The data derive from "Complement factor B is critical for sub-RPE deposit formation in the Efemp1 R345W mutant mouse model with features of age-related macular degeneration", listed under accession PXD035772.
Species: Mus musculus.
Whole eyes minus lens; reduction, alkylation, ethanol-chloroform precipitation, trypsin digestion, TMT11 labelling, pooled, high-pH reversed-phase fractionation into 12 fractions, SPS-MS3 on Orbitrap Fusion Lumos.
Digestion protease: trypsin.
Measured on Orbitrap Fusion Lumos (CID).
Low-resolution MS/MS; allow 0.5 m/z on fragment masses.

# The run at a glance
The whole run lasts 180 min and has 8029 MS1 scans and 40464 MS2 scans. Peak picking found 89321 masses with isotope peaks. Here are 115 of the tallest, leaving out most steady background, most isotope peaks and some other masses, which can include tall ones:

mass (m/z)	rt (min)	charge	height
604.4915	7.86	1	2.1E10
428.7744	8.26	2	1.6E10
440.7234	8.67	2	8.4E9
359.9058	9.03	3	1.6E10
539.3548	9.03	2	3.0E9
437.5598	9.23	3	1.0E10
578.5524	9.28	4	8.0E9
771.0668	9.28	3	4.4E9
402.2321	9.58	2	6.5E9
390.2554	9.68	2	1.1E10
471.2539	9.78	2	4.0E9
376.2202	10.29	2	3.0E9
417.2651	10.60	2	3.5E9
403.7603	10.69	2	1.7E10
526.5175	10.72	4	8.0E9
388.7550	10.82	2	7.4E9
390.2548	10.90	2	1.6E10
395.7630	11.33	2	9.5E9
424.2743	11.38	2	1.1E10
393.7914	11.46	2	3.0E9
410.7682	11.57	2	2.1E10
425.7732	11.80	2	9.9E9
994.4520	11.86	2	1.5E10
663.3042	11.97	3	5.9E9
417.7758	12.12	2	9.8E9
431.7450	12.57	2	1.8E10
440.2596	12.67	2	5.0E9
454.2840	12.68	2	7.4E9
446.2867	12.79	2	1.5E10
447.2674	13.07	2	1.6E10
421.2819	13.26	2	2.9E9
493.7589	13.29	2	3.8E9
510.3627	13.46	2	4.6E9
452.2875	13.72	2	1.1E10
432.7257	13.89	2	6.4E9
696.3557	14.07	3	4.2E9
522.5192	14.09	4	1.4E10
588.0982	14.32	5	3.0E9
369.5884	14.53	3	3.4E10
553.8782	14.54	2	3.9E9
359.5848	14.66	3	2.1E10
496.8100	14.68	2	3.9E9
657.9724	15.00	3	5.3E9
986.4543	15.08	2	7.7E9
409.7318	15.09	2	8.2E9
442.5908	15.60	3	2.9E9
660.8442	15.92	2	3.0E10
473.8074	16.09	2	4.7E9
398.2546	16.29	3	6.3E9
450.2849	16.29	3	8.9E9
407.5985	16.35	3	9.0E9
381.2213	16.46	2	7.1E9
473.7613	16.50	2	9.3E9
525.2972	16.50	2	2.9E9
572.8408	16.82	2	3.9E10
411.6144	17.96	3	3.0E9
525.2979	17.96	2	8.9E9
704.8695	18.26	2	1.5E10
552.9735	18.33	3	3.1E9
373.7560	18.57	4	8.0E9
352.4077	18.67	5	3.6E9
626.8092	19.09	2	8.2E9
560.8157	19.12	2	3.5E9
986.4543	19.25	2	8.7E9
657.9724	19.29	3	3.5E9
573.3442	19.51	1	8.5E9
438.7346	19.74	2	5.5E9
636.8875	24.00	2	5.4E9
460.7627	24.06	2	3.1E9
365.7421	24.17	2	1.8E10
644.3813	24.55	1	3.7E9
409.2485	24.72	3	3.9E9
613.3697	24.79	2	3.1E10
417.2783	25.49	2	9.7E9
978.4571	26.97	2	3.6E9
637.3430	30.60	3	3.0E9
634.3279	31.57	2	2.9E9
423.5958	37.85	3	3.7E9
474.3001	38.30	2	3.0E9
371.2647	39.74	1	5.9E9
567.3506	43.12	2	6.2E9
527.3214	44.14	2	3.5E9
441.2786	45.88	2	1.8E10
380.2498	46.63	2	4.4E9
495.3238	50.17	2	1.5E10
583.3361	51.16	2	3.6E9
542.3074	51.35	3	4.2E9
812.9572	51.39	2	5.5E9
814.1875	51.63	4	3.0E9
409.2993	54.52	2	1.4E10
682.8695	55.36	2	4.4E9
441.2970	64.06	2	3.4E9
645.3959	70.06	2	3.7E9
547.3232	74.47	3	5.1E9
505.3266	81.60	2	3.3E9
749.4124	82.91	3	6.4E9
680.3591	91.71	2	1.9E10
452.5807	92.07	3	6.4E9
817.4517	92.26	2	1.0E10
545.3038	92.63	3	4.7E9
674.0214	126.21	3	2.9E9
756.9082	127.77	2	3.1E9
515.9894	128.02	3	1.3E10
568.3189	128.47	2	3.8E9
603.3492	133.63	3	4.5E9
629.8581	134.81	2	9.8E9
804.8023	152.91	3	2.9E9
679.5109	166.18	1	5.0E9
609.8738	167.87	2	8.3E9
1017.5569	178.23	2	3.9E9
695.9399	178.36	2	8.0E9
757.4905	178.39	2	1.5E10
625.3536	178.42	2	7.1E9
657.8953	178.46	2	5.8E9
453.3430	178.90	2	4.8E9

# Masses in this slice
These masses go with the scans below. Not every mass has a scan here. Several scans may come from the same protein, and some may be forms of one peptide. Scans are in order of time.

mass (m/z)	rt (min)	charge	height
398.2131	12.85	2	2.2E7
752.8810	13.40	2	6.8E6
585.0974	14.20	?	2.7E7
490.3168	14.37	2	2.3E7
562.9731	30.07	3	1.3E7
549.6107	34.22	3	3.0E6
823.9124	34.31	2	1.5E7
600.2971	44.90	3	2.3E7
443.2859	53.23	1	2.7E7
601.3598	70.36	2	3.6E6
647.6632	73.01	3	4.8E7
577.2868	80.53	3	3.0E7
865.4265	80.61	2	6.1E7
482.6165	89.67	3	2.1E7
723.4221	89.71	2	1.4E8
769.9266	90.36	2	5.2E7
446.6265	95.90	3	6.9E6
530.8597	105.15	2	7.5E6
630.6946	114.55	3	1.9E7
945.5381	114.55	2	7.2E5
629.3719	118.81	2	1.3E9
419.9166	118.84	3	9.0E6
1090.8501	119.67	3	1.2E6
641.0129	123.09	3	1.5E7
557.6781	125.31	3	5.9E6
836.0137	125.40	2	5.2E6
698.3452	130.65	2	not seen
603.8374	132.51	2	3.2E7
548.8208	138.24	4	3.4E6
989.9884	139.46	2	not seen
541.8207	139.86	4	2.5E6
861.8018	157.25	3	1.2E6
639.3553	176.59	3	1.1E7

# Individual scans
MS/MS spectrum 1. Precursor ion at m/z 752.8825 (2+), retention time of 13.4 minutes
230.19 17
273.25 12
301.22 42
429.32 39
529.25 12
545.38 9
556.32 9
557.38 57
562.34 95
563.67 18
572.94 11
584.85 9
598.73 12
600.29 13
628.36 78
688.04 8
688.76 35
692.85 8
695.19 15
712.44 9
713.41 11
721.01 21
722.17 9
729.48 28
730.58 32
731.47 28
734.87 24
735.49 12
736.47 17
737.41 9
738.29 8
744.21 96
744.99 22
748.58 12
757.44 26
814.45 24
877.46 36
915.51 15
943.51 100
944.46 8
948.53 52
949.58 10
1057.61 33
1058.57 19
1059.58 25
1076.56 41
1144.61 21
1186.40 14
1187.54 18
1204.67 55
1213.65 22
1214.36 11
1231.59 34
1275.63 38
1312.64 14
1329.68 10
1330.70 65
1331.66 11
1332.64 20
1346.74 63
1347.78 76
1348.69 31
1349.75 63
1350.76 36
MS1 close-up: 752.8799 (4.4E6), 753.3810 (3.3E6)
Peptide: (+229.16)-AQQAEGENSSVR
Conf.: 99%
Other candidates: -
Interpreted peaks:
- y5, 562.34
- y8, 877.46
- y9, 948.53
- y10, 1076.56
- y11, 1204.67
- b1, 301.22
- b2, 429.32
- b3, 557.38
- b4, 628.36
- b5, 757.44
- b6, 814.45
- b7, 943.51
- b8, 1057.61
- b9, 1144.61
- b10, 1231.59
- b11, 1330.70
- y5-17, 545.38
- y11-17, 1187.54
- b10-18, 1213.65
- b11-18, 1312.64
- a1, 273.25
- a5, 729.48
- a7, 915.51
- precursor-18^2+, 744.21
- b7 13C, 944.46
- y9 13C, 949.58
- b11 13C, 1331.66

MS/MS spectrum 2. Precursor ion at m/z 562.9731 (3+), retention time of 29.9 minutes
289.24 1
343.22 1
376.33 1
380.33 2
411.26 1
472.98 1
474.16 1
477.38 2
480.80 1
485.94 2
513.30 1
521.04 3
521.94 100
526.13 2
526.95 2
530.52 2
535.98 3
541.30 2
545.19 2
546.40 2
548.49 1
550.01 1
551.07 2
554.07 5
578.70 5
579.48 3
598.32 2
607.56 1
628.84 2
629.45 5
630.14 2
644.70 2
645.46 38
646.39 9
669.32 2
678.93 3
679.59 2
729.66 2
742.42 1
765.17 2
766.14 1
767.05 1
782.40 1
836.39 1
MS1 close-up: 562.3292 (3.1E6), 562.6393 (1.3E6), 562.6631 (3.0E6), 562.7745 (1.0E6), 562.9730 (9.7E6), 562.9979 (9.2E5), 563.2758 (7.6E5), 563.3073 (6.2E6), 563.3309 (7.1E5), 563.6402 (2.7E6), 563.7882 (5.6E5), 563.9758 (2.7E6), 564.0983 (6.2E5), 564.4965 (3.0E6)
Peptide: (+229.16)-EDREPADPATK(+229.16)
Conf.: 98%
Other candidates: -
Interpreted peaks:
- y4, 645.46
- b3, 630.14
- b7^2+, 521.94
- y4 13C, 646.39

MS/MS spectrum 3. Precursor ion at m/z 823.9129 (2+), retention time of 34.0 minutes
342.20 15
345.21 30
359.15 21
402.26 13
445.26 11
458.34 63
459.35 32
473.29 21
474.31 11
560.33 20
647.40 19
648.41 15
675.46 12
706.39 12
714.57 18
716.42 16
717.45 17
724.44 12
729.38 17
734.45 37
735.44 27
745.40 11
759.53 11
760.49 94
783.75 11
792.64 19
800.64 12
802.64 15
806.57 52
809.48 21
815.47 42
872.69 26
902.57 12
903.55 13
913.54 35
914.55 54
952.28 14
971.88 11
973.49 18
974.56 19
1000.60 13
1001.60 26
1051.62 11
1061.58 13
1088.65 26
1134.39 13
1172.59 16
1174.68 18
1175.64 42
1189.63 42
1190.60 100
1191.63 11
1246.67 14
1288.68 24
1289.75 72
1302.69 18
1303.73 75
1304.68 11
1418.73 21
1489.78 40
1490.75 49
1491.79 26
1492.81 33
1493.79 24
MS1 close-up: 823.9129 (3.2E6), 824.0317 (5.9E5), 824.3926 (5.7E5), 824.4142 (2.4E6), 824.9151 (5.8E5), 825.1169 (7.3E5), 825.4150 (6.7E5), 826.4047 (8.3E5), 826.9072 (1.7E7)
Peptide: (+229.16)-DGASSSPAASEVPSR
Conf.: 99%
Other candidates: -
Interpreted peaks:
- y3, 359.15
- y4, 458.34
- y7, 745.40
- y9, 913.54
- y10, 1000.60
- y12, 1174.68
- y14, 1302.69
- b1, 345.21
- b2, 402.26
- b3, 473.29
- b4, 560.33
- b5, 647.40
- b6, 734.45
- b8, 902.57
- b9, 973.49
- b11, 1189.63
- b12, 1288.68
- y3-17, 342.20
- b6-18, 716.42
- a3, 445.26
- a6, 706.39

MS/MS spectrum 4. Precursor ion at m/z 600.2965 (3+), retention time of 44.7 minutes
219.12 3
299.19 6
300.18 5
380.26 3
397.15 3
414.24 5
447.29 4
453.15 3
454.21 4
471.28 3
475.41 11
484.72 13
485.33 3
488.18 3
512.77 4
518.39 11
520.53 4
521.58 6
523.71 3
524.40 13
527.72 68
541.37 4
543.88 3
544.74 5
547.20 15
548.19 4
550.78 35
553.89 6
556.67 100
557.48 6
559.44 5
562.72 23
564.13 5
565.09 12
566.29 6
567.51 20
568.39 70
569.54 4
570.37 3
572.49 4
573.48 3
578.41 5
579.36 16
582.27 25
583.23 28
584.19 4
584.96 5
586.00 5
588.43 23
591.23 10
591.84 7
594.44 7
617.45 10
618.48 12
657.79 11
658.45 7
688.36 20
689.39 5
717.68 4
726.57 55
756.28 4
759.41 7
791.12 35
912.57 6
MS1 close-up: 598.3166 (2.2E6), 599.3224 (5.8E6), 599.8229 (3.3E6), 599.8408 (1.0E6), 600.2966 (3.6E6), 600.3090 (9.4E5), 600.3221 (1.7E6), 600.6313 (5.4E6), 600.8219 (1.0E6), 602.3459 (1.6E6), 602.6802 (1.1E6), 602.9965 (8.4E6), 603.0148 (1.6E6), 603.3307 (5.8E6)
Peptide: (+229.16)-EEAEAQGVRDHESL
Conf.: 99%
Other candidates: -
Interpreted peaks:
- y2, 219.12
- y4, 485.33
- y6, 756.28
- y8, 912.57
- b2, 488.18
- b3, 559.44
- b4, 688.36
- b5, 759.41
- b10^2+, 657.79
- b11^2+, 726.57
- b11^3+, 484.72
- b12^2+, 791.12
- b12^3+, 527.72
- y5-18, 582.27
- b9-18^2+, 591.23
- y10^2+ or b13^3+, 556.67
- b4 13C, 689.39

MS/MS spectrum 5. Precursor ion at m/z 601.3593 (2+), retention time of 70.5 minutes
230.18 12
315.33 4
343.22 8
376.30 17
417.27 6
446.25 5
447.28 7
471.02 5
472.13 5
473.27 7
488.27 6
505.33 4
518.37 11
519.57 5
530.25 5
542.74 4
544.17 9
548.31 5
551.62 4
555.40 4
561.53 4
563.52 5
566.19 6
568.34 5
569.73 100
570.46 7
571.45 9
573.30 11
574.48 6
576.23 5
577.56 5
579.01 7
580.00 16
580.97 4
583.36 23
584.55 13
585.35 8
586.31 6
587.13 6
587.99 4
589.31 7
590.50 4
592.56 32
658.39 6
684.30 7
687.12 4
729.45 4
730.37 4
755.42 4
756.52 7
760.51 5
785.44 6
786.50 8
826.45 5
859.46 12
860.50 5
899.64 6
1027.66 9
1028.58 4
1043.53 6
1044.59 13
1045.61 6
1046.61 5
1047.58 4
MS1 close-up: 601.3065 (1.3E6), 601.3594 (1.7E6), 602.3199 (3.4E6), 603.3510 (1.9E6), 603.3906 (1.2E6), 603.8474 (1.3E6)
Peptide: (+229.16)-LESLNIQR
Conf.: 65%
Other candidates: (+229.16)-IVSEQLQR (15%)
Another sequence also explains some of the peaks.
Interpreted peaks under the best match:
- y4, 530.25
- y6, 730.37
- y7, 859.46
- b1, 343.22
- b5, 786.50
- b6, 899.64
- b7, 1027.66
- a1, 315.33
- precursor-18^2+, 592.56
- y7 13C, 860.50
- b7 13C, 1028.58

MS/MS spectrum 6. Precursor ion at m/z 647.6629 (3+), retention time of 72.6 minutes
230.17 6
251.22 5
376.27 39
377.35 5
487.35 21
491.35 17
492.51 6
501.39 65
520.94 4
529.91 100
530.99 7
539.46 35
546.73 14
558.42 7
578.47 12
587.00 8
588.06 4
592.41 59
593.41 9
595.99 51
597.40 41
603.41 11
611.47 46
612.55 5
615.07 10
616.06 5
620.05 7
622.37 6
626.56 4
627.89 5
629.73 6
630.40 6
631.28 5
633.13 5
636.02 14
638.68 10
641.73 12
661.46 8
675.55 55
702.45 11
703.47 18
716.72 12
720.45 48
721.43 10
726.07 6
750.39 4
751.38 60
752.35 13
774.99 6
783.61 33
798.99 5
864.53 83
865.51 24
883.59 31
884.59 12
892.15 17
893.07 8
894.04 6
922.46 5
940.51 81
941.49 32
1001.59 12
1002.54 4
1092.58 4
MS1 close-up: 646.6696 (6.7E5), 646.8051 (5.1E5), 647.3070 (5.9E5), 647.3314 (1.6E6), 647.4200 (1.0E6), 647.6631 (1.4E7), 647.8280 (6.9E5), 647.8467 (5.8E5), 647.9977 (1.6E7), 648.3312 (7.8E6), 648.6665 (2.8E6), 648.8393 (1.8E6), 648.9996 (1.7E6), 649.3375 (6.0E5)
Peptide: (+229.16)-DNYELHGYQTDK(+229.16)
Conf.: 99%
Other candidates: -
Interpreted peaks:
- y1, 376.27
- y2, 491.35
- y3, 592.41
- y4, 720.45
- y5, 883.59
- y6, 940.51
- y7^2+, 539.46
- y8^2+, 595.99
- y11^2+, 798.99
- b3, 622.37
- b4, 751.38
- b5, 864.53
- b6, 1001.59
- b6^2+, 501.39
- b7^2+, 529.91
- b8^2+, 611.47
- b9^2+, 675.55
- b10^2+, 726.07
- b11^2+, 783.61
- y4-18, 702.45
- y4-17, 703.47
- y8-18^2+, 587.00
- b7-18^2+, 520.94
- precursor-18^3+, 641.73
- y1 13C, 377.35
- y2 13C, 492.51
- y3 13C, 593.41
- y4 13C, 721.43
- b4 13C, 752.35
- y5 13C, 884.59
- y6 13C, 941.49
- b6 13C, 1002.54

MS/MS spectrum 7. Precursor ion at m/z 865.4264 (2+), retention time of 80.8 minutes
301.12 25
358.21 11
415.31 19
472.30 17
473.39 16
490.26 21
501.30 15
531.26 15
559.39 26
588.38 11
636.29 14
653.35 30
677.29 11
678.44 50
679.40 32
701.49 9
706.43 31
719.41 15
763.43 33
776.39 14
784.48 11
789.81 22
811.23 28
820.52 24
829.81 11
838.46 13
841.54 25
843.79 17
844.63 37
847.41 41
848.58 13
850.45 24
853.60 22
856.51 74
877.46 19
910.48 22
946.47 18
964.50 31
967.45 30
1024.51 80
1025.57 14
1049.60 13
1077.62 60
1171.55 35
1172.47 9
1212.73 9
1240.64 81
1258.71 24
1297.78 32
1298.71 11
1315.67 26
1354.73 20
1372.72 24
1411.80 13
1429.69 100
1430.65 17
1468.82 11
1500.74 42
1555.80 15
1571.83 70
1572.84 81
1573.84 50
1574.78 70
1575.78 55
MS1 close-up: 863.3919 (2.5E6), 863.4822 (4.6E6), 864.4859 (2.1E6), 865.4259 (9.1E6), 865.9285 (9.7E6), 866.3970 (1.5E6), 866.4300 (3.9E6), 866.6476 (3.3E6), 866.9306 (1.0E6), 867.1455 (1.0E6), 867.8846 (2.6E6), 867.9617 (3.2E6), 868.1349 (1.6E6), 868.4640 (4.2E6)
Peptide: (+229.16)-AGGGSFGGGSLYGGGGSR
Conf.: 99%
Other candidates: -
Interpreted peaks:
- y6, 490.26
- y7, 653.35
- y9, 853.60
- y10, 910.48
- y11, 967.45
- y12, 1024.51
- y13, 1171.55
- y14, 1258.71
- y15, 1315.67
- y16, 1372.72
- y17, 1429.69
- b3, 415.31
- b4, 472.30
- b5, 559.39
- b6, 706.43
- b7, 763.43
- b8, 820.52
- b9, 877.46
- b10, 964.50
- b11, 1077.62
- b12, 1240.64
- b13, 1297.78
- b14, 1354.73
- b15, 1411.80
- b16, 1468.82
- b17, 1555.80
- y7-17, 636.29
- b10-18, 946.47
- a5, 531.26
- a6, 678.44
- a11, 1049.60
- b1 or y3-18, 301.12
- b2 or y4-18, 358.21
- precursor-18^2+, 856.51
- y12 13C, 1025.57
- y13 13C, 1172.47
- b13 13C, 1298.71
- y17 13C, 1430.65

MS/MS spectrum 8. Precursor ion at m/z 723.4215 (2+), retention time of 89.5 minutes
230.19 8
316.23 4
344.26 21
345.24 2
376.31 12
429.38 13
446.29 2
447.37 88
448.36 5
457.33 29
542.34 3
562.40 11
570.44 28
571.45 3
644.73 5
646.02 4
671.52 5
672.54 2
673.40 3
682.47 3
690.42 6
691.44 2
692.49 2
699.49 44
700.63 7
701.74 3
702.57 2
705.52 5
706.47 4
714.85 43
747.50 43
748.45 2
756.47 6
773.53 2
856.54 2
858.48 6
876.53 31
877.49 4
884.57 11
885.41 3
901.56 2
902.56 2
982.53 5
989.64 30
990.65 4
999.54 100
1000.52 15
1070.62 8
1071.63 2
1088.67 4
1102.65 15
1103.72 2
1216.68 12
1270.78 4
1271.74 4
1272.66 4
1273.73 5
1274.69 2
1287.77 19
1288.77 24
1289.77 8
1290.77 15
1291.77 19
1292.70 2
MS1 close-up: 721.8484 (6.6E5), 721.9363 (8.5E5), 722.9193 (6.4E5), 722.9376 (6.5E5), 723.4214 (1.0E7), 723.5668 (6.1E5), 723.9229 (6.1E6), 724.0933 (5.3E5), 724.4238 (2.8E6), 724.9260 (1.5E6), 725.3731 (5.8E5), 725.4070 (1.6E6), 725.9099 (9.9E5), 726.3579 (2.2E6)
Peptide: (+229.16)-NLLEGQDAK(+229.16)
Conf.: 99%
Other candidates: -
Interpreted peaks:
- y1, 376.31
- y2, 447.37
- y3, 562.40
- y4, 690.42
- y5, 747.50
- y6, 876.53
- y7, 989.64
- y8, 1102.65
- b1, 344.26
- b2, 457.33
- b3, 570.44
- b4, 699.49
- b5, 756.47
- b6, 884.57
- b7, 999.54
- b8, 1070.62
- y4-17, 673.40
- y6-18, 858.48
- b4-17, 682.47
- b7-17, 982.53
- a1, 316.23
- a4, 671.52
- a6, 856.54
- a2 or y2-18, 429.38
- precursor-18^2+, 714.85
- y2 13C, 448.36
- b3 13C, 571.45
- y4 13C, 691.44
- b4 13C, 700.63
- y5 13C, 748.45
- y6 13C, 877.49
- b6 13C, 885.41
- y7 13C, 990.65
- b7 13C, 1000.52
- b8 13C, 1071.63
- y8 13C, 1103.72

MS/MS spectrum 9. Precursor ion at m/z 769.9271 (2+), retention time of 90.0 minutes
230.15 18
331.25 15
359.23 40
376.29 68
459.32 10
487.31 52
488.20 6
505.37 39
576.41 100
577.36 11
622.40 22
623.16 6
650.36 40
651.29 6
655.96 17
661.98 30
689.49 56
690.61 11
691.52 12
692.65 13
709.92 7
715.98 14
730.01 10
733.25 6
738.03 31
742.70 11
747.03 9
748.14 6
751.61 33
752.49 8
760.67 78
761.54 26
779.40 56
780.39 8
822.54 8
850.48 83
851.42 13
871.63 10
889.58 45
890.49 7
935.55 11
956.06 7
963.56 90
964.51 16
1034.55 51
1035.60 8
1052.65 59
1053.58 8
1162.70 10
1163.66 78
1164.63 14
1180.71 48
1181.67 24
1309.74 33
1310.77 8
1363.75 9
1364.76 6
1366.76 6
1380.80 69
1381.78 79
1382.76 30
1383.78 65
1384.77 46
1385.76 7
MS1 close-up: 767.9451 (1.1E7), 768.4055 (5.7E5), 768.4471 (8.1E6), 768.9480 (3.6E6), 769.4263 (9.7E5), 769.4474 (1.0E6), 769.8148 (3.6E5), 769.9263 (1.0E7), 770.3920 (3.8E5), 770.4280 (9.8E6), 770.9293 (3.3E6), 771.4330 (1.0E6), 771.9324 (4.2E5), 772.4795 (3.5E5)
Peptide: (+229.16)-EQYEAIAEK(+229.16)
Conf.: 60%
Other candidates: (+229.16)-EQYEALAEK(+229.16) (40%)
I/L variants: identical fragment masses.
Interpreted peaks under the best match:
- y1, 376.29
- y2, 505.37
- y3, 576.41
- y4, 689.49
- y6, 889.58
- y7, 1052.65
- y8, 1180.71
- b1, 359.23
- b2, 487.31
- b3, 650.36
- b4, 779.40
- b5, 850.48
- b6, 963.56
- b7, 1034.55
- b8, 1163.66
- y6-18, 871.63
- y8-18, 1162.70
- a1, 331.25
- a2, 459.32
- a3, 622.40
- a5, 822.54
- a6, 935.55
- b2 13C, 488.20
- y3 13C, 577.36
- b3 13C, 651.29
- y4 13C, 690.61
- b4 13C, 780.39
- b5 13C, 851.42
- y6 13C, 890.49
- b6 13C, 964.51
- y7 13C, 1053.58
- b8 13C, 1164.63
- y8 13C, 1181.67

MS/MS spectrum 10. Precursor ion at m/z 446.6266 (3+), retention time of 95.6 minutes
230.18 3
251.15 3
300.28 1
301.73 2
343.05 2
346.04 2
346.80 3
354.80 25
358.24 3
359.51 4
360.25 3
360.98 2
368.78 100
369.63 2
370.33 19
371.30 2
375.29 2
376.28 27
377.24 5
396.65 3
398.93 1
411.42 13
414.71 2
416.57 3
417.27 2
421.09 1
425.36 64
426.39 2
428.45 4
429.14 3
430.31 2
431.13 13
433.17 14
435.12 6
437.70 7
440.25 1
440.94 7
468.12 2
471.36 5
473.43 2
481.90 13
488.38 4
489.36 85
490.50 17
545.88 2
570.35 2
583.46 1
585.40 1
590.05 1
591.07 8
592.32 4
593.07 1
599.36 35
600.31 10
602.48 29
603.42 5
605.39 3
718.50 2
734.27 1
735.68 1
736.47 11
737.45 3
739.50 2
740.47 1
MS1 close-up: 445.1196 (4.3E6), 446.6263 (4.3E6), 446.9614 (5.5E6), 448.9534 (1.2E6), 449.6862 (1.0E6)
Peptide: (+229.16)-QLQHLLK(+229.16)
Conf.: 99%
Other candidates: -
Interpreted peaks:
- y1, 376.28
- y2, 489.36
- y3, 602.48
- y4^2+, 370.33
- b3, 599.36
- b4, 736.47
- b4^2+, 368.78
- b5^2+, 425.36
- b6^2+, 481.90
- y1 13C, 377.24
- y2 13C, 490.50
- b3 13C, 600.31
- y3 13C, 603.42
- b4 13C, 737.45

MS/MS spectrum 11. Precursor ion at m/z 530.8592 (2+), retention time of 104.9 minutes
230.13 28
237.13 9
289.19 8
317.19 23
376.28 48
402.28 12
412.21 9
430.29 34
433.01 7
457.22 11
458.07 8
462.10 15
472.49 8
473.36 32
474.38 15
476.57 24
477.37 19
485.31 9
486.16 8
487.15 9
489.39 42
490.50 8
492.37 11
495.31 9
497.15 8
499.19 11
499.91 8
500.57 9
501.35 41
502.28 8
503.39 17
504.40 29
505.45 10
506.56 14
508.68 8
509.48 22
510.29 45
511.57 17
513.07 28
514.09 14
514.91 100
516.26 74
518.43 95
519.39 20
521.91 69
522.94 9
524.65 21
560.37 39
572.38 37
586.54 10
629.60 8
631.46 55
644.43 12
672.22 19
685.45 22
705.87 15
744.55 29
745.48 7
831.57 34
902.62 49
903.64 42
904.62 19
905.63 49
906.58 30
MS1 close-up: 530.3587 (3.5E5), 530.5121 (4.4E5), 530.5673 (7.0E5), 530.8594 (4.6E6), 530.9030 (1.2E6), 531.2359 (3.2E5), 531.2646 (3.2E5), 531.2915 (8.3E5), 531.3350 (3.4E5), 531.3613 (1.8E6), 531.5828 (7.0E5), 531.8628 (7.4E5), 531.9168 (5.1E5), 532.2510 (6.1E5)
Peptide: none found

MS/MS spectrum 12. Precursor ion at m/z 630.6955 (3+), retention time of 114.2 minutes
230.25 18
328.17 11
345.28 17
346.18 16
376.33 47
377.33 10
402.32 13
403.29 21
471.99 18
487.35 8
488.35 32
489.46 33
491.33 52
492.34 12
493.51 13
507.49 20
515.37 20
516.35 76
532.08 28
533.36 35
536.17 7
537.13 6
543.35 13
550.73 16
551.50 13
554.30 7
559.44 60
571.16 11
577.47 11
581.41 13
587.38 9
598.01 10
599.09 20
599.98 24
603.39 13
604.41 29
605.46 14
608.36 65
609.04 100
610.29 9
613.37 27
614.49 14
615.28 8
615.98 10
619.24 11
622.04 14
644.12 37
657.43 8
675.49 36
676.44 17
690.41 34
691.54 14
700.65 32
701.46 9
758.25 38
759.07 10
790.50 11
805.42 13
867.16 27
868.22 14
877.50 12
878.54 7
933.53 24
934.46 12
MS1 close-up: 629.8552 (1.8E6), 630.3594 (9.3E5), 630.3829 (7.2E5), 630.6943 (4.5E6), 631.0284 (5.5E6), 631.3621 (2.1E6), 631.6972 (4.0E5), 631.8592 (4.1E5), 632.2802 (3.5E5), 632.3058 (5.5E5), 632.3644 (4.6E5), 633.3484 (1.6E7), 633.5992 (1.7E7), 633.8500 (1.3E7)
Peptide: (+229.16)-RELISNASDALDK(+229.16)
Conf.: 99%
Other candidates: -
Interpreted peaks:
- y1, 376.33
- y2, 491.33
- y3, 604.41
- y4, 675.49
- y5, 790.50
- y6, 877.50
- y8^2+, 532.08
- b2, 515.37
- b6^2+, 471.99
- b7^2+, 507.49
- b9^2+, 608.36
- b10^2+, 644.12
- b11^2+, 700.65
- b12^2+, 758.25
- y3-17, 587.38
- y4-18, 657.43
- a2, 487.35
- y1 13C, 377.33
- y2 13C, 492.34
- y3 13C, 605.46
- y4 13C, 676.44
- y6 13C, 878.54

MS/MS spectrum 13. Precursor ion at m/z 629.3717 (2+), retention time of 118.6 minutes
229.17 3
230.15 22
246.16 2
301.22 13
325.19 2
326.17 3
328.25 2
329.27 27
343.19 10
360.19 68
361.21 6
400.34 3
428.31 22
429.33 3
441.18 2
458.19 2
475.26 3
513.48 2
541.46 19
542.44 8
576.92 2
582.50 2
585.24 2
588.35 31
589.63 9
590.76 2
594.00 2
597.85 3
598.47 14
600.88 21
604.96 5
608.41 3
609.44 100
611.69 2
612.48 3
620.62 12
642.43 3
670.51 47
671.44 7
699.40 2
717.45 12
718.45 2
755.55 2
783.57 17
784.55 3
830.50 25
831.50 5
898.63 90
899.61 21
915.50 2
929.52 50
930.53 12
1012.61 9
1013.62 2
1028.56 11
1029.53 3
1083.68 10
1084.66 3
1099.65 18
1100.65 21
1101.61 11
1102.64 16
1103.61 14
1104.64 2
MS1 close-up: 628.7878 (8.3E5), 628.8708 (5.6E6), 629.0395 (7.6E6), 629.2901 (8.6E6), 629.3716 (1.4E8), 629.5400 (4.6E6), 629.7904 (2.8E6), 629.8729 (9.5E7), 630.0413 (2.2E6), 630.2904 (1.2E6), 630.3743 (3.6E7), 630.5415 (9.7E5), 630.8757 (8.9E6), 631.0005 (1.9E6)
Peptide: (+229.16)-VVLEIDNAR
Conf.: 99%
Other candidates: -
Interpreted peaks:
- y2, 246.16
- y3, 360.19
- y4, 475.26
- y5, 588.35
- y6, 717.45
- y7, 830.50
- y8, 929.52
- b1, 329.27
- b2, 428.31
- b3, 541.46
- b4, 670.51
- b5, 783.57
- b6, 898.63
- b7, 1012.61
- b8, 1083.68
- y3-17, 343.19
- y4-17, 458.19
- y6-18, 699.40
- a1, 301.22
- a2, 400.34
- a3, 513.48
- a4, 642.43
- a5, 755.55
- precursor-18^2+, 620.62
- y3 13C, 361.21
- b2 13C, 429.33
- b3 13C, 542.44
- b4 13C, 671.44
- y6 13C, 718.45
- b5 13C, 784.55
- y7 13C, 831.50
- b6 13C, 899.61
- y8 13C, 930.53
- b7 13C, 1013.62
- b8 13C, 1084.66

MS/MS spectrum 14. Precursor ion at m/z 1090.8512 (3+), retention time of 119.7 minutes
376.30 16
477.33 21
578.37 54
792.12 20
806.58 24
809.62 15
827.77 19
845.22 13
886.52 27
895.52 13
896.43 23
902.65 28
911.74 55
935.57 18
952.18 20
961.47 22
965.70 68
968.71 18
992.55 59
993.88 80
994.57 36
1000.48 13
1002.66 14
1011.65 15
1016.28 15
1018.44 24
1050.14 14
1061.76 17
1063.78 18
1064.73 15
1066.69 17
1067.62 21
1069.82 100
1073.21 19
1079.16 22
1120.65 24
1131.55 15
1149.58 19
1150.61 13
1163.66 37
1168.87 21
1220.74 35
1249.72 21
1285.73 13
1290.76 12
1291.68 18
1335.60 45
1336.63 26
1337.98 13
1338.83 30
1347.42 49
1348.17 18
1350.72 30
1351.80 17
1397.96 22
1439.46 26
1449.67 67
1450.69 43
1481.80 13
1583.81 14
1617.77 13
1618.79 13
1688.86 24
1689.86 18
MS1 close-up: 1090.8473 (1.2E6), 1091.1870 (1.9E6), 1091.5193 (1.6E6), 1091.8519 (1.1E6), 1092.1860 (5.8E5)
Peptide: (+229.16)-TTDEGTSNNGENPAATMTEQGEDITTK(+229.16)
Conf.: 99%
Other candidates: -
Interpreted peaks:
- y1, 376.30
- y2, 477.33
- y3, 578.37
- y5, 806.58
- y6, 935.57
- y7, 992.55
- y8, 1120.65
- y9, 1249.72
- y10, 1350.72
- y11, 1481.80
- y12^2+, 792.12
- y13^2+, 827.77
- y15^2+, 911.74
- y16^2+, 968.71
- y18^2+, 1061.76
- b9, 1149.58
- b11, 1335.60
- b12, 1449.67
- b14, 1617.77
- b14^2+, 809.62
- b15, 1688.86
- b15^2+, 845.22
- b16^2+, 895.52
- b18^2+, 1011.65
- b21^2+, 1168.87
- b23^2+, 1290.76
- b24^2+, 1347.42
- b25^2+, 1397.96
- y15-18^2+, 902.65
- b8-17, 1018.44
- b16-18^2+, 886.52
- b17-18^2+, 952.18
- b18-18^2+, 1002.66
- b9 13C, 1150.61
- b11 13C, 1336.63
- y10 13C, 1351.80
- b12 13C, 1450.69
- b14 13C, 1618.79
- b15 13C, 1689.86

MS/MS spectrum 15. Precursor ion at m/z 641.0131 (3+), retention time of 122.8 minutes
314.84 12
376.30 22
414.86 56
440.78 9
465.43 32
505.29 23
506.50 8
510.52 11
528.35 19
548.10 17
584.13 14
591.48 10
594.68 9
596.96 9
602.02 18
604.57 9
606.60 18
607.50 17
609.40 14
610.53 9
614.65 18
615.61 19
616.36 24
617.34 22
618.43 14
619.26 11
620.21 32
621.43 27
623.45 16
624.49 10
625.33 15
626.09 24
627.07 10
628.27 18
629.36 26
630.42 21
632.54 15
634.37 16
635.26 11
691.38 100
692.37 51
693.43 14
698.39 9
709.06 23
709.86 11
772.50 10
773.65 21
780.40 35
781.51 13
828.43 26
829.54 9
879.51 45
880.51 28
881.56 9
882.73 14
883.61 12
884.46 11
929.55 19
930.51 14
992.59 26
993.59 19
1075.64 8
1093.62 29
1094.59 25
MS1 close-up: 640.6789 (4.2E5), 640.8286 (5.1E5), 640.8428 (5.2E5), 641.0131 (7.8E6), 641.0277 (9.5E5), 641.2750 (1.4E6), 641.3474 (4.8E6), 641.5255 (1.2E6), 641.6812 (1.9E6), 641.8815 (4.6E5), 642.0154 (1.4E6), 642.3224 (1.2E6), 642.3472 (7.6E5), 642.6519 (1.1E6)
Peptide: (+229.16)-NLC(+57.02)YVITHGEEK(+229.16)
Conf.: 99%
Other candidates: -
Interpreted peaks:
- y1, 376.30
- y2, 505.29
- y3, 634.37
- y4, 691.38
- y5, 828.43
- y5^2+, 414.86
- y6, 929.55
- y6^2+, 465.43
- b4, 780.40
- b5, 879.51
- b6, 992.59
- b7, 1093.62
- b10^2+, 709.06
- b11^2+, 773.65
- b7-18, 1075.64
- y4 13C, 692.37
- b4 13C, 781.51
- y5 13C, 829.54
- b5 13C, 880.51
- y6 13C, 930.51
- b6 13C, 993.59
- b7 13C, 1094.59

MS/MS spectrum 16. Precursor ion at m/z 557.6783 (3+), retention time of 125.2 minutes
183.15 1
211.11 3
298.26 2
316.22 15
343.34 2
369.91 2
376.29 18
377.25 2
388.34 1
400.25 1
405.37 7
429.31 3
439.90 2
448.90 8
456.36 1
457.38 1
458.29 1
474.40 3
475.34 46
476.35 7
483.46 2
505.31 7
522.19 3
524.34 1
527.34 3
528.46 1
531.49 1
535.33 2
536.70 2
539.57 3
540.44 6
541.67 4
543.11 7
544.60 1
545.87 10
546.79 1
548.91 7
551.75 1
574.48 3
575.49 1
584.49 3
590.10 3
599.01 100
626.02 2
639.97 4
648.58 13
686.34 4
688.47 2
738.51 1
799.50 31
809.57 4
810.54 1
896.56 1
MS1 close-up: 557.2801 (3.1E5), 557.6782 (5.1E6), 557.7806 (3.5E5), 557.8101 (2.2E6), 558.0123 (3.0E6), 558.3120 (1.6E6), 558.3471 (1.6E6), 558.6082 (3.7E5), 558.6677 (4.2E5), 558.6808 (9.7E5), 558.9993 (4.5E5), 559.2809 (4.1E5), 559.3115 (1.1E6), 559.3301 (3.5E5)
Peptide: (+229.16)-ILAGPGASSNVVK(+229.16)
Conf.: 99%
Other candidates: -
Interpreted peaks:
- y1, 376.29
- y2, 475.34
- y3, 574.48
- y4, 688.47
- b3, 527.34
- b4, 584.49
- b6, 738.51
- b6^2+, 369.91
- b7, 809.57
- b7^2+, 405.37
- b8, 896.56
- b8^2+, 448.90
- b11^2+, 599.01
- b12^2+, 648.58
- b9-18^2+, 483.46
- b10-18^2+, 540.44
- y1 13C, 377.25
- y2 13C, 476.35
- b3 13C, 528.46
- y3 13C, 575.49
- b7 13C, 810.54

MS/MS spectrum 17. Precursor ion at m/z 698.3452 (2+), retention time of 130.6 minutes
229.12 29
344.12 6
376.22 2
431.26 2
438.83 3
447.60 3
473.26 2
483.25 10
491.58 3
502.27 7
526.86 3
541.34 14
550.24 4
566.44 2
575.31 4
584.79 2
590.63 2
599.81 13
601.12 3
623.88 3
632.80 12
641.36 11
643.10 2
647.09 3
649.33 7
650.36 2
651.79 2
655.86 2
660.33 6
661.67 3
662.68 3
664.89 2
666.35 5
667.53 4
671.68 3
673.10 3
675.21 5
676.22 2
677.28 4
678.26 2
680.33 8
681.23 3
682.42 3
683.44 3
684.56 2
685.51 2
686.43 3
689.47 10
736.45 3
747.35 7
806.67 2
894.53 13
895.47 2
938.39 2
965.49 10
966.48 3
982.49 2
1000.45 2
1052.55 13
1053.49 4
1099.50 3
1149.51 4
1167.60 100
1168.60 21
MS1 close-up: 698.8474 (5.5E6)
Peptide: (+229.16)-EATESFASDPI
Conf.: 99%
Other candidates: -
Interpreted peaks:
- y2, 229.12
- y3, 344.12
- y4, 431.26
- y5, 502.27
- y6, 649.33
- y7, 736.45
- b4, 660.33
- b5, 747.35
- b6, 894.53
- b7, 965.49
- b8, 1052.55
- b9, 1167.60
- b9-18, 1149.51
- precursor-18^2+, 689.47
- y6 13C, 650.36
- b6 13C, 895.47
- b8 13C, 1053.49
- b9 13C, 1168.60

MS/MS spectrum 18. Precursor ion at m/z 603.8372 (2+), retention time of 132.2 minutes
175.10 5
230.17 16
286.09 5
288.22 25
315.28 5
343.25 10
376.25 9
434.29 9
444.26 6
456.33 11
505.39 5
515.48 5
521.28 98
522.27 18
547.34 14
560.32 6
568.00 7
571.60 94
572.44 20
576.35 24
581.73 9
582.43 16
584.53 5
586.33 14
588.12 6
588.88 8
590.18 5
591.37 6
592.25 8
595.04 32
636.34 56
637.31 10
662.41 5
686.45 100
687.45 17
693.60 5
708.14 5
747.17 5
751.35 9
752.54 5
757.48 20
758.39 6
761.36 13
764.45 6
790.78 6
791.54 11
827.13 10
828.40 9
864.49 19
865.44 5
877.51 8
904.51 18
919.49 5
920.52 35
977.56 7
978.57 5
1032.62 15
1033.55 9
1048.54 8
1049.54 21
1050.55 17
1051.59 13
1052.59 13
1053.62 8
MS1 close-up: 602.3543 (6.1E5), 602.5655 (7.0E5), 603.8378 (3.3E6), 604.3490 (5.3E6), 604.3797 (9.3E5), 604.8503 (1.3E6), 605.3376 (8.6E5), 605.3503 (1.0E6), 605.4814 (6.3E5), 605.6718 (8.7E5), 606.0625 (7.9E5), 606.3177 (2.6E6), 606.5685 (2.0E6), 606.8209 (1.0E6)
Peptide: (+229.16)-LLDN(+0.98)AFQR
Conf.: 99%
Other candidates: -
Interpreted peaks:
- y1, 175.10
- y4, 521.28
- y5, 636.34
- y6, 751.35
- y6^2+, 376.25
- y7, 864.49
- b1, 343.25
- b2, 456.33
- b3, 571.60
- b4, 686.45
- b5, 757.48
- b6, 904.51
- b7, 1032.62
- a1, 315.28
- precursor-18^2+, 595.04
- y4 13C, 522.27
- b3 13C, 572.44
- y5 13C, 637.31
- b4 13C, 687.45
- y6 13C, 752.54
- b5 13C, 758.39
- y7 13C, 865.44
- b7 13C, 1033.55

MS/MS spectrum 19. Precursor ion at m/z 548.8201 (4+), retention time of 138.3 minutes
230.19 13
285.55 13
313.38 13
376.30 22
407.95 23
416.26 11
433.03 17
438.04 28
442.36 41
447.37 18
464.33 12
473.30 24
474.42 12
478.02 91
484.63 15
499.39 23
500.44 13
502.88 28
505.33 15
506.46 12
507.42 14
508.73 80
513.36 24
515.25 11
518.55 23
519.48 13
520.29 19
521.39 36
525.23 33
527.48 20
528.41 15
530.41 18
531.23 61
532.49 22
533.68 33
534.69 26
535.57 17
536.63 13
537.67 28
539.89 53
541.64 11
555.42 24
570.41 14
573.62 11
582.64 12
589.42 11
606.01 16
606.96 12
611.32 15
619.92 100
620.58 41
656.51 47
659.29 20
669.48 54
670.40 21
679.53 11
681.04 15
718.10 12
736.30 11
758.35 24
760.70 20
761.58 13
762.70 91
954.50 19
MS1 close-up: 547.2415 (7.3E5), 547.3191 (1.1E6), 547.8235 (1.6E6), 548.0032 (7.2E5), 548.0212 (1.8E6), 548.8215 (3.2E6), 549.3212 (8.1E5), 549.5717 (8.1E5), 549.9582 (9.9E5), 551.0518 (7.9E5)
Peptide: (+229.16)-IVLNPDK(+229.16)PVVEW(+31.99)HR
Conf.: 85%
Other candidates: -
Interpreted peaks:
- y3, 530.41
- y4, 659.29
- y5, 758.35
- y7, 954.50
- y7^2+, 478.02
- y8^2+, 656.51
- y10^2+, 762.70
- y10^3+, 508.73
- b2, 442.36
- b3, 555.42
- b4, 669.48
- b7^2+, 619.92
- b9^2+, 718.10
- a3, 527.48
- b4 13C, 670.40

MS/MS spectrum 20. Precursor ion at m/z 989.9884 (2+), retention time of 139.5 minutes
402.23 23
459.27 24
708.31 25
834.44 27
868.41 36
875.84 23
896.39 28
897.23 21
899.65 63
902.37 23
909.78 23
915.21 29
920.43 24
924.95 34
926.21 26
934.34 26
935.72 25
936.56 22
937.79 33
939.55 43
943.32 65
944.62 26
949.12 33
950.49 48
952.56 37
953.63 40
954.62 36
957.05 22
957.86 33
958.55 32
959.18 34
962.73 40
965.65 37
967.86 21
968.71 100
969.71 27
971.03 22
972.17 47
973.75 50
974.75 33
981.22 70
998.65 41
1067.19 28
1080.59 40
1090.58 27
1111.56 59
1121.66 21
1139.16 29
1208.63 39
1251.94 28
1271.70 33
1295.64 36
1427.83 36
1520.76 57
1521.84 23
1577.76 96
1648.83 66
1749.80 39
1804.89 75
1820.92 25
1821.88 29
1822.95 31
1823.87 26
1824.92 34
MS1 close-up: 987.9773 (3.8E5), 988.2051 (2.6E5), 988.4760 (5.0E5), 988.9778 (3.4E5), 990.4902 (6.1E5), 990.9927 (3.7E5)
Peptide: (+229.16)-TAGPQSQVLC(+57.02)GVMMDR
Conf.: 99%
Other candidates: -
Interpreted peaks:
- y6, 708.31
- y7, 868.41
- y9, 1080.59
- y10, 1208.63
- y11, 1295.64
- y13, 1520.76
- y14, 1577.76
- y15, 1648.83
- b2, 402.23
- b3, 459.27
- b7, 899.65
- b8, 998.65
- b9, 1111.56
- b10, 1271.70
- b12, 1427.83
- b15, 1804.89
- precursor-18^2+, 981.22
- y13 13C, 1521.84

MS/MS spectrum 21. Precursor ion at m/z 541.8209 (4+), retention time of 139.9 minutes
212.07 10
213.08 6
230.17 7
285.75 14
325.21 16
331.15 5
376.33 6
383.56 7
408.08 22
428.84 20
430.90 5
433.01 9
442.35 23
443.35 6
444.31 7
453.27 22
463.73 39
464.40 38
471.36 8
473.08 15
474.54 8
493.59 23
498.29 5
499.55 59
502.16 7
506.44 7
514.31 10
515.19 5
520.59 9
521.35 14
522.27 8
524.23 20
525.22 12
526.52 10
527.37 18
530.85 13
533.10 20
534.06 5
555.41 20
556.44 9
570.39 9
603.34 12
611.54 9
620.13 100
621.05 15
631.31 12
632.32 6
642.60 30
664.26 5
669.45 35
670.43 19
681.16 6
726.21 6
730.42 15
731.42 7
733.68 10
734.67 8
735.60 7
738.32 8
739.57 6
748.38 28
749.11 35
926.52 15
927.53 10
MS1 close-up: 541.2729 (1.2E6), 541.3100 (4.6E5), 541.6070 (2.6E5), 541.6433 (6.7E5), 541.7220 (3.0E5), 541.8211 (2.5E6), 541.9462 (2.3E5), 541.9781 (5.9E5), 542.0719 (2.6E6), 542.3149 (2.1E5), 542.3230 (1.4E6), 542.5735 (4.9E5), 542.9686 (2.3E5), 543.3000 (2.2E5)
Compared with scan 19, the neutral mass is about 28.00 Da lighter. Shared peaks include scan 19's b2, b3, b4 and b7^2+. Shifted by that mass, divided by the ion's charge: that scan's y3 to 502.16, y4 to 631.31, y5 to 730.42, y7 to 926.52, y7^2+ to 463.73.
Peptide: (+229.16)-IVLNPDK(+229.16)PVVEW(+3.99)HR
Conf.: 85%
Other candidates: -
Interpreted peaks:
- y3, 502.16
- y4, 631.31
- y5, 730.42
- y7, 926.52
- y7^2+, 463.73
- y8^2+, 642.60
- y8^3+, 428.84
- y10^2+, 748.38
- y10^3+, 499.55
- b2, 442.35
- b3, 555.41
- b4, 669.45
- b7^2+, 620.13
- a3, 527.37
- b2 13C, 443.35
- b3 13C, 556.44
- y4 13C, 632.32
- b4 13C, 670.43
- y5 13C, 731.42
- y7 13C, 927.53

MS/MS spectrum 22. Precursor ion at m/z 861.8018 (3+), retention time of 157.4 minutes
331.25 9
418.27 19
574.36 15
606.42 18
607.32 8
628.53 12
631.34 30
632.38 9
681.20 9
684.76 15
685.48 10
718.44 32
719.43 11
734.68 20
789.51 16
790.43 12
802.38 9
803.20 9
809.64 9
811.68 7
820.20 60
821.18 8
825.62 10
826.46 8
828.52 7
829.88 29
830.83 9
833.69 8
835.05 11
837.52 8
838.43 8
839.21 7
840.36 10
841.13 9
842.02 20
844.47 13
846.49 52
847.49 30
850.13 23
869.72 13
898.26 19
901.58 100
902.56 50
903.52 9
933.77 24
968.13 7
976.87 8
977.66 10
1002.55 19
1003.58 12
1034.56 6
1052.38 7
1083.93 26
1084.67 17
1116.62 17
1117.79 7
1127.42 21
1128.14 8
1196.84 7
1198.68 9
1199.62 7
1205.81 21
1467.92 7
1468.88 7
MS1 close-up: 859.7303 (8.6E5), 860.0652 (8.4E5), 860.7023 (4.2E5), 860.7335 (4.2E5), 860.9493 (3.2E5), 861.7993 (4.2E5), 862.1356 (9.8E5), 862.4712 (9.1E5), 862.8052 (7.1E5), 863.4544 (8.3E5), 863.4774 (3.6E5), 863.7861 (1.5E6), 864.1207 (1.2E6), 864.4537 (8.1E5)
Peptide: (+229.16)-SSTTPVVPAEGLVNGVGASGGVSGVR
Conf.: 99%
Other candidates: -
Interpreted peaks:
- y3, 331.25
- y4, 418.27
- y6, 574.36
- y7, 631.34
- y8, 718.44
- y9, 789.51
- y10, 846.49
- y12, 1002.55
- y13, 1116.62
- y19^2+, 842.02
- b4, 606.42
- b6, 802.38
- b7, 901.58
- b10, 1198.68
- b11^2+, 628.53
- b13, 1467.92
- b13^2+, 734.68
- b15^2+, 820.20
- b16^2+, 869.72
- b17^2+, 898.26
- b18^2+, 933.77
- b22^2+, 1083.93
- b23^2+, 1127.42
- y10-18, 828.52
- b19-18^2+, 968.13
- b4 13C, 607.32
- y7 13C, 632.38
- y8 13C, 719.43
- y10 13C, 847.49
- b7 13C, 902.56
- y12 13C, 1003.58
- y13 13C, 1117.79
- b10 13C, 1199.62
- b13 13C, 1468.88

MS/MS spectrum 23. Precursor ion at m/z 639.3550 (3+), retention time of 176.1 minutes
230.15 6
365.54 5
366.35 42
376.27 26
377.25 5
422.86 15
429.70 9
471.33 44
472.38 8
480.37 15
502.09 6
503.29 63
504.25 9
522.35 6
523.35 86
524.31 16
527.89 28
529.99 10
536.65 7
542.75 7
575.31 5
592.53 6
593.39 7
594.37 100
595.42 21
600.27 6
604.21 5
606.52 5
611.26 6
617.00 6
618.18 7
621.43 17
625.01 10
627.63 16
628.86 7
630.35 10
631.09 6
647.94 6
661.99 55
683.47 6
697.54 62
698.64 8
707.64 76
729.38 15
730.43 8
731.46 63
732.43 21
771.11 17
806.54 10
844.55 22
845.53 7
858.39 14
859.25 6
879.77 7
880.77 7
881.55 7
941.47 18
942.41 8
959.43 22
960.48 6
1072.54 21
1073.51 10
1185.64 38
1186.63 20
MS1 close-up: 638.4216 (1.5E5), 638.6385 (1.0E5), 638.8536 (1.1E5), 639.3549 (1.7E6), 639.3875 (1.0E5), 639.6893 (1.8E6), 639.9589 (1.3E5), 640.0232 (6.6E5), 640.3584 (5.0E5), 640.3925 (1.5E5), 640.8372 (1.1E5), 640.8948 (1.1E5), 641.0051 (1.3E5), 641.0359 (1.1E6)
Peptide: (+229.16)-GTDPEETILHAFK(+229.16)
Conf.: 99%
Other candidates: -
Interpreted peaks:
- y1, 376.27
- y2, 523.35
- y3, 594.37
- y4, 731.46
- y4^2+, 366.35
- y5, 844.55
- y5^2+, 422.86
- y7^2+, 529.99
- y10^2+, 707.64
- b3, 503.29
- b4, 600.27
- b5, 729.38
- b6, 858.39
- b6^2+, 429.70
- b7, 959.43
- b7^2+, 480.37
- b8, 1072.54
- b9, 1185.64
- b9^2+, 593.39
- b10^2+, 661.99
- b11^2+, 697.54
- b12^2+, 771.11
- y12-18^2+, 806.54
- b7-18, 941.47
- b7-18^2+, 471.33
- b8-18^2+, 527.89
- y1 13C, 377.25
- b3 13C, 504.25
- y2 13C, 524.31
- y3 13C, 595.42
- b5 13C, 730.43
- y4 13C, 732.43
- y5 13C, 845.53
- b6 13C, 859.25
- b7-18 13C, 942.41
- b7 13C, 960.48
- b8 13C, 1073.51
- b9 13C, 1186.63

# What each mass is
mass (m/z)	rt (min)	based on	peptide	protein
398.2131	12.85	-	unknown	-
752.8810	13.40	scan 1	(+229.16)-AQQAEGENSSVR	Cep135
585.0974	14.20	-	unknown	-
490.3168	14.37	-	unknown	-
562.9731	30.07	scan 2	(+229.16)-EDREPADPATK(+229.16)	Itpr3
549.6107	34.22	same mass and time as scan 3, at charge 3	(+229.16)-DGASSSPAASEVPSR	Mindy2
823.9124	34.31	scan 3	(+229.16)-DGASSSPAASEVPSR	Mindy2
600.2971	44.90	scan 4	(+229.16)-EEAEAQGVRDHESL	Hdgf
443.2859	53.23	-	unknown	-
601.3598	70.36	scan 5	(+229.16)-LESLNIQR (uncertain)	-
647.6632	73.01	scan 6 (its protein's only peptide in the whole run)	(+229.16)-DNYELHGYQTDK(+229.16)	Cstdc5 (rests on one peptide)
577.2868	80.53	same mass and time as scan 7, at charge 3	(+229.16)-AGGGSFGGGSLYGGGGSR	Krt15 (or a close relative)
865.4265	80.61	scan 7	(+229.16)-AGGGSFGGGSLYGGGGSR	Krt15 (or a close relative)
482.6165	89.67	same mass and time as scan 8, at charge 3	(+229.16)-NLLEGQDAK(+229.16)	Krt15 (or a close relative)
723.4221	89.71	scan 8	(+229.16)-NLLEGQDAK(+229.16)	Krt15 (or a close relative)
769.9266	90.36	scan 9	(+229.16)-EQYEAIAEK(+229.16) (I or L uncertain)	Krt15 (or a close relative)
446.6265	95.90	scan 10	(+229.16)-QLQHLLK(+229.16)	Itpr3
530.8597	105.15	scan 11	unknown	-
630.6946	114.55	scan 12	(+229.16)-RELISNASDALDK(+229.16)	Hsp90b1 (or a close relative)
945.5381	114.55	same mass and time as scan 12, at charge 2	(+229.16)-RELISNASDALDK(+229.16)	Hsp90b1 (or a close relative)
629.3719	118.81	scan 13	(+229.16)-VVLEIDNAR	Krt15 (or a close relative)
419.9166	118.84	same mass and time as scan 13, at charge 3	(+229.16)-VVLEIDNAR	Krt15 (or a close relative)
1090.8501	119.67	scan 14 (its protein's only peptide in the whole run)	(+229.16)-TTDEGTSNNGENPAATMTEQGEDITTK(+229.16)	Fkbp5 (rests on one peptide)
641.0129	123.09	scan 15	(+229.16)-NLC(+57.02)YVITHGEEK(+229.16)	Myl10
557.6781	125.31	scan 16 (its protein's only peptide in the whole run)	(+229.16)-ILAGPGASSNVVK(+229.16)	Vwf (rests on one peptide)
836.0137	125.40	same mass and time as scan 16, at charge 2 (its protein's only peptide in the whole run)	(+229.16)-ILAGPGASSNVVK(+229.16)	Vwf (rests on one peptide)
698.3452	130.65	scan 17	(+229.16)-EATESFASDPI	Pkm
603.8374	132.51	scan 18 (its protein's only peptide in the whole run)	(+229.16)-LLDN(+0.98)AFQR	Kera (rests on one peptide)
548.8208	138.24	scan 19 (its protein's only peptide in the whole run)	(+229.16)-IVLNPDK(+229.16)PVVEW(+31.99)HR	Adpgk (rests on one peptide)
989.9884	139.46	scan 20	(+229.16)-TAGPQSQVLC(+57.02)GVMMDR	Add1
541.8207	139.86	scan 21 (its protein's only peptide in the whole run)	(+229.16)-IVLNPDK(+229.16)PVVEW(+3.99)HR	Adpgk (rests on one peptide)
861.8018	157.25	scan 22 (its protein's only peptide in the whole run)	(+229.16)-SSTTPVVPAEGLVNGVGASGGVSGVR	Ehbp1l1 (or a close relative) (rests on one peptide)
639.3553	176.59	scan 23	(+229.16)-GTDPEETILHAFK(+229.16)	Myl10

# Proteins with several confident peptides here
- Scans 2 and 10: 2 peptides of Inositol 1,4,5-trisphosphate-gated calcium channel ITPR3 (Itpr3, P70227). These scans cover residues 1817-1827 and 2065-2071 of its 2670 residues.
- Scans 7, 8, 9 and 13: 4 peptides of Keratin, type I cytoskeletal 15 (Krt15, Q61414). These scans cover residues 24-41, 170-178, 273-281 and 401-409 of its 452 residues. 1 of the peptides could also come from a close relative.
- Scans 15 and 23: 2 peptides of Myosin regulatory light chain 10 (Myl10, Q62082). These scans cover residues 128-140 and 190-201 of its 202 residues.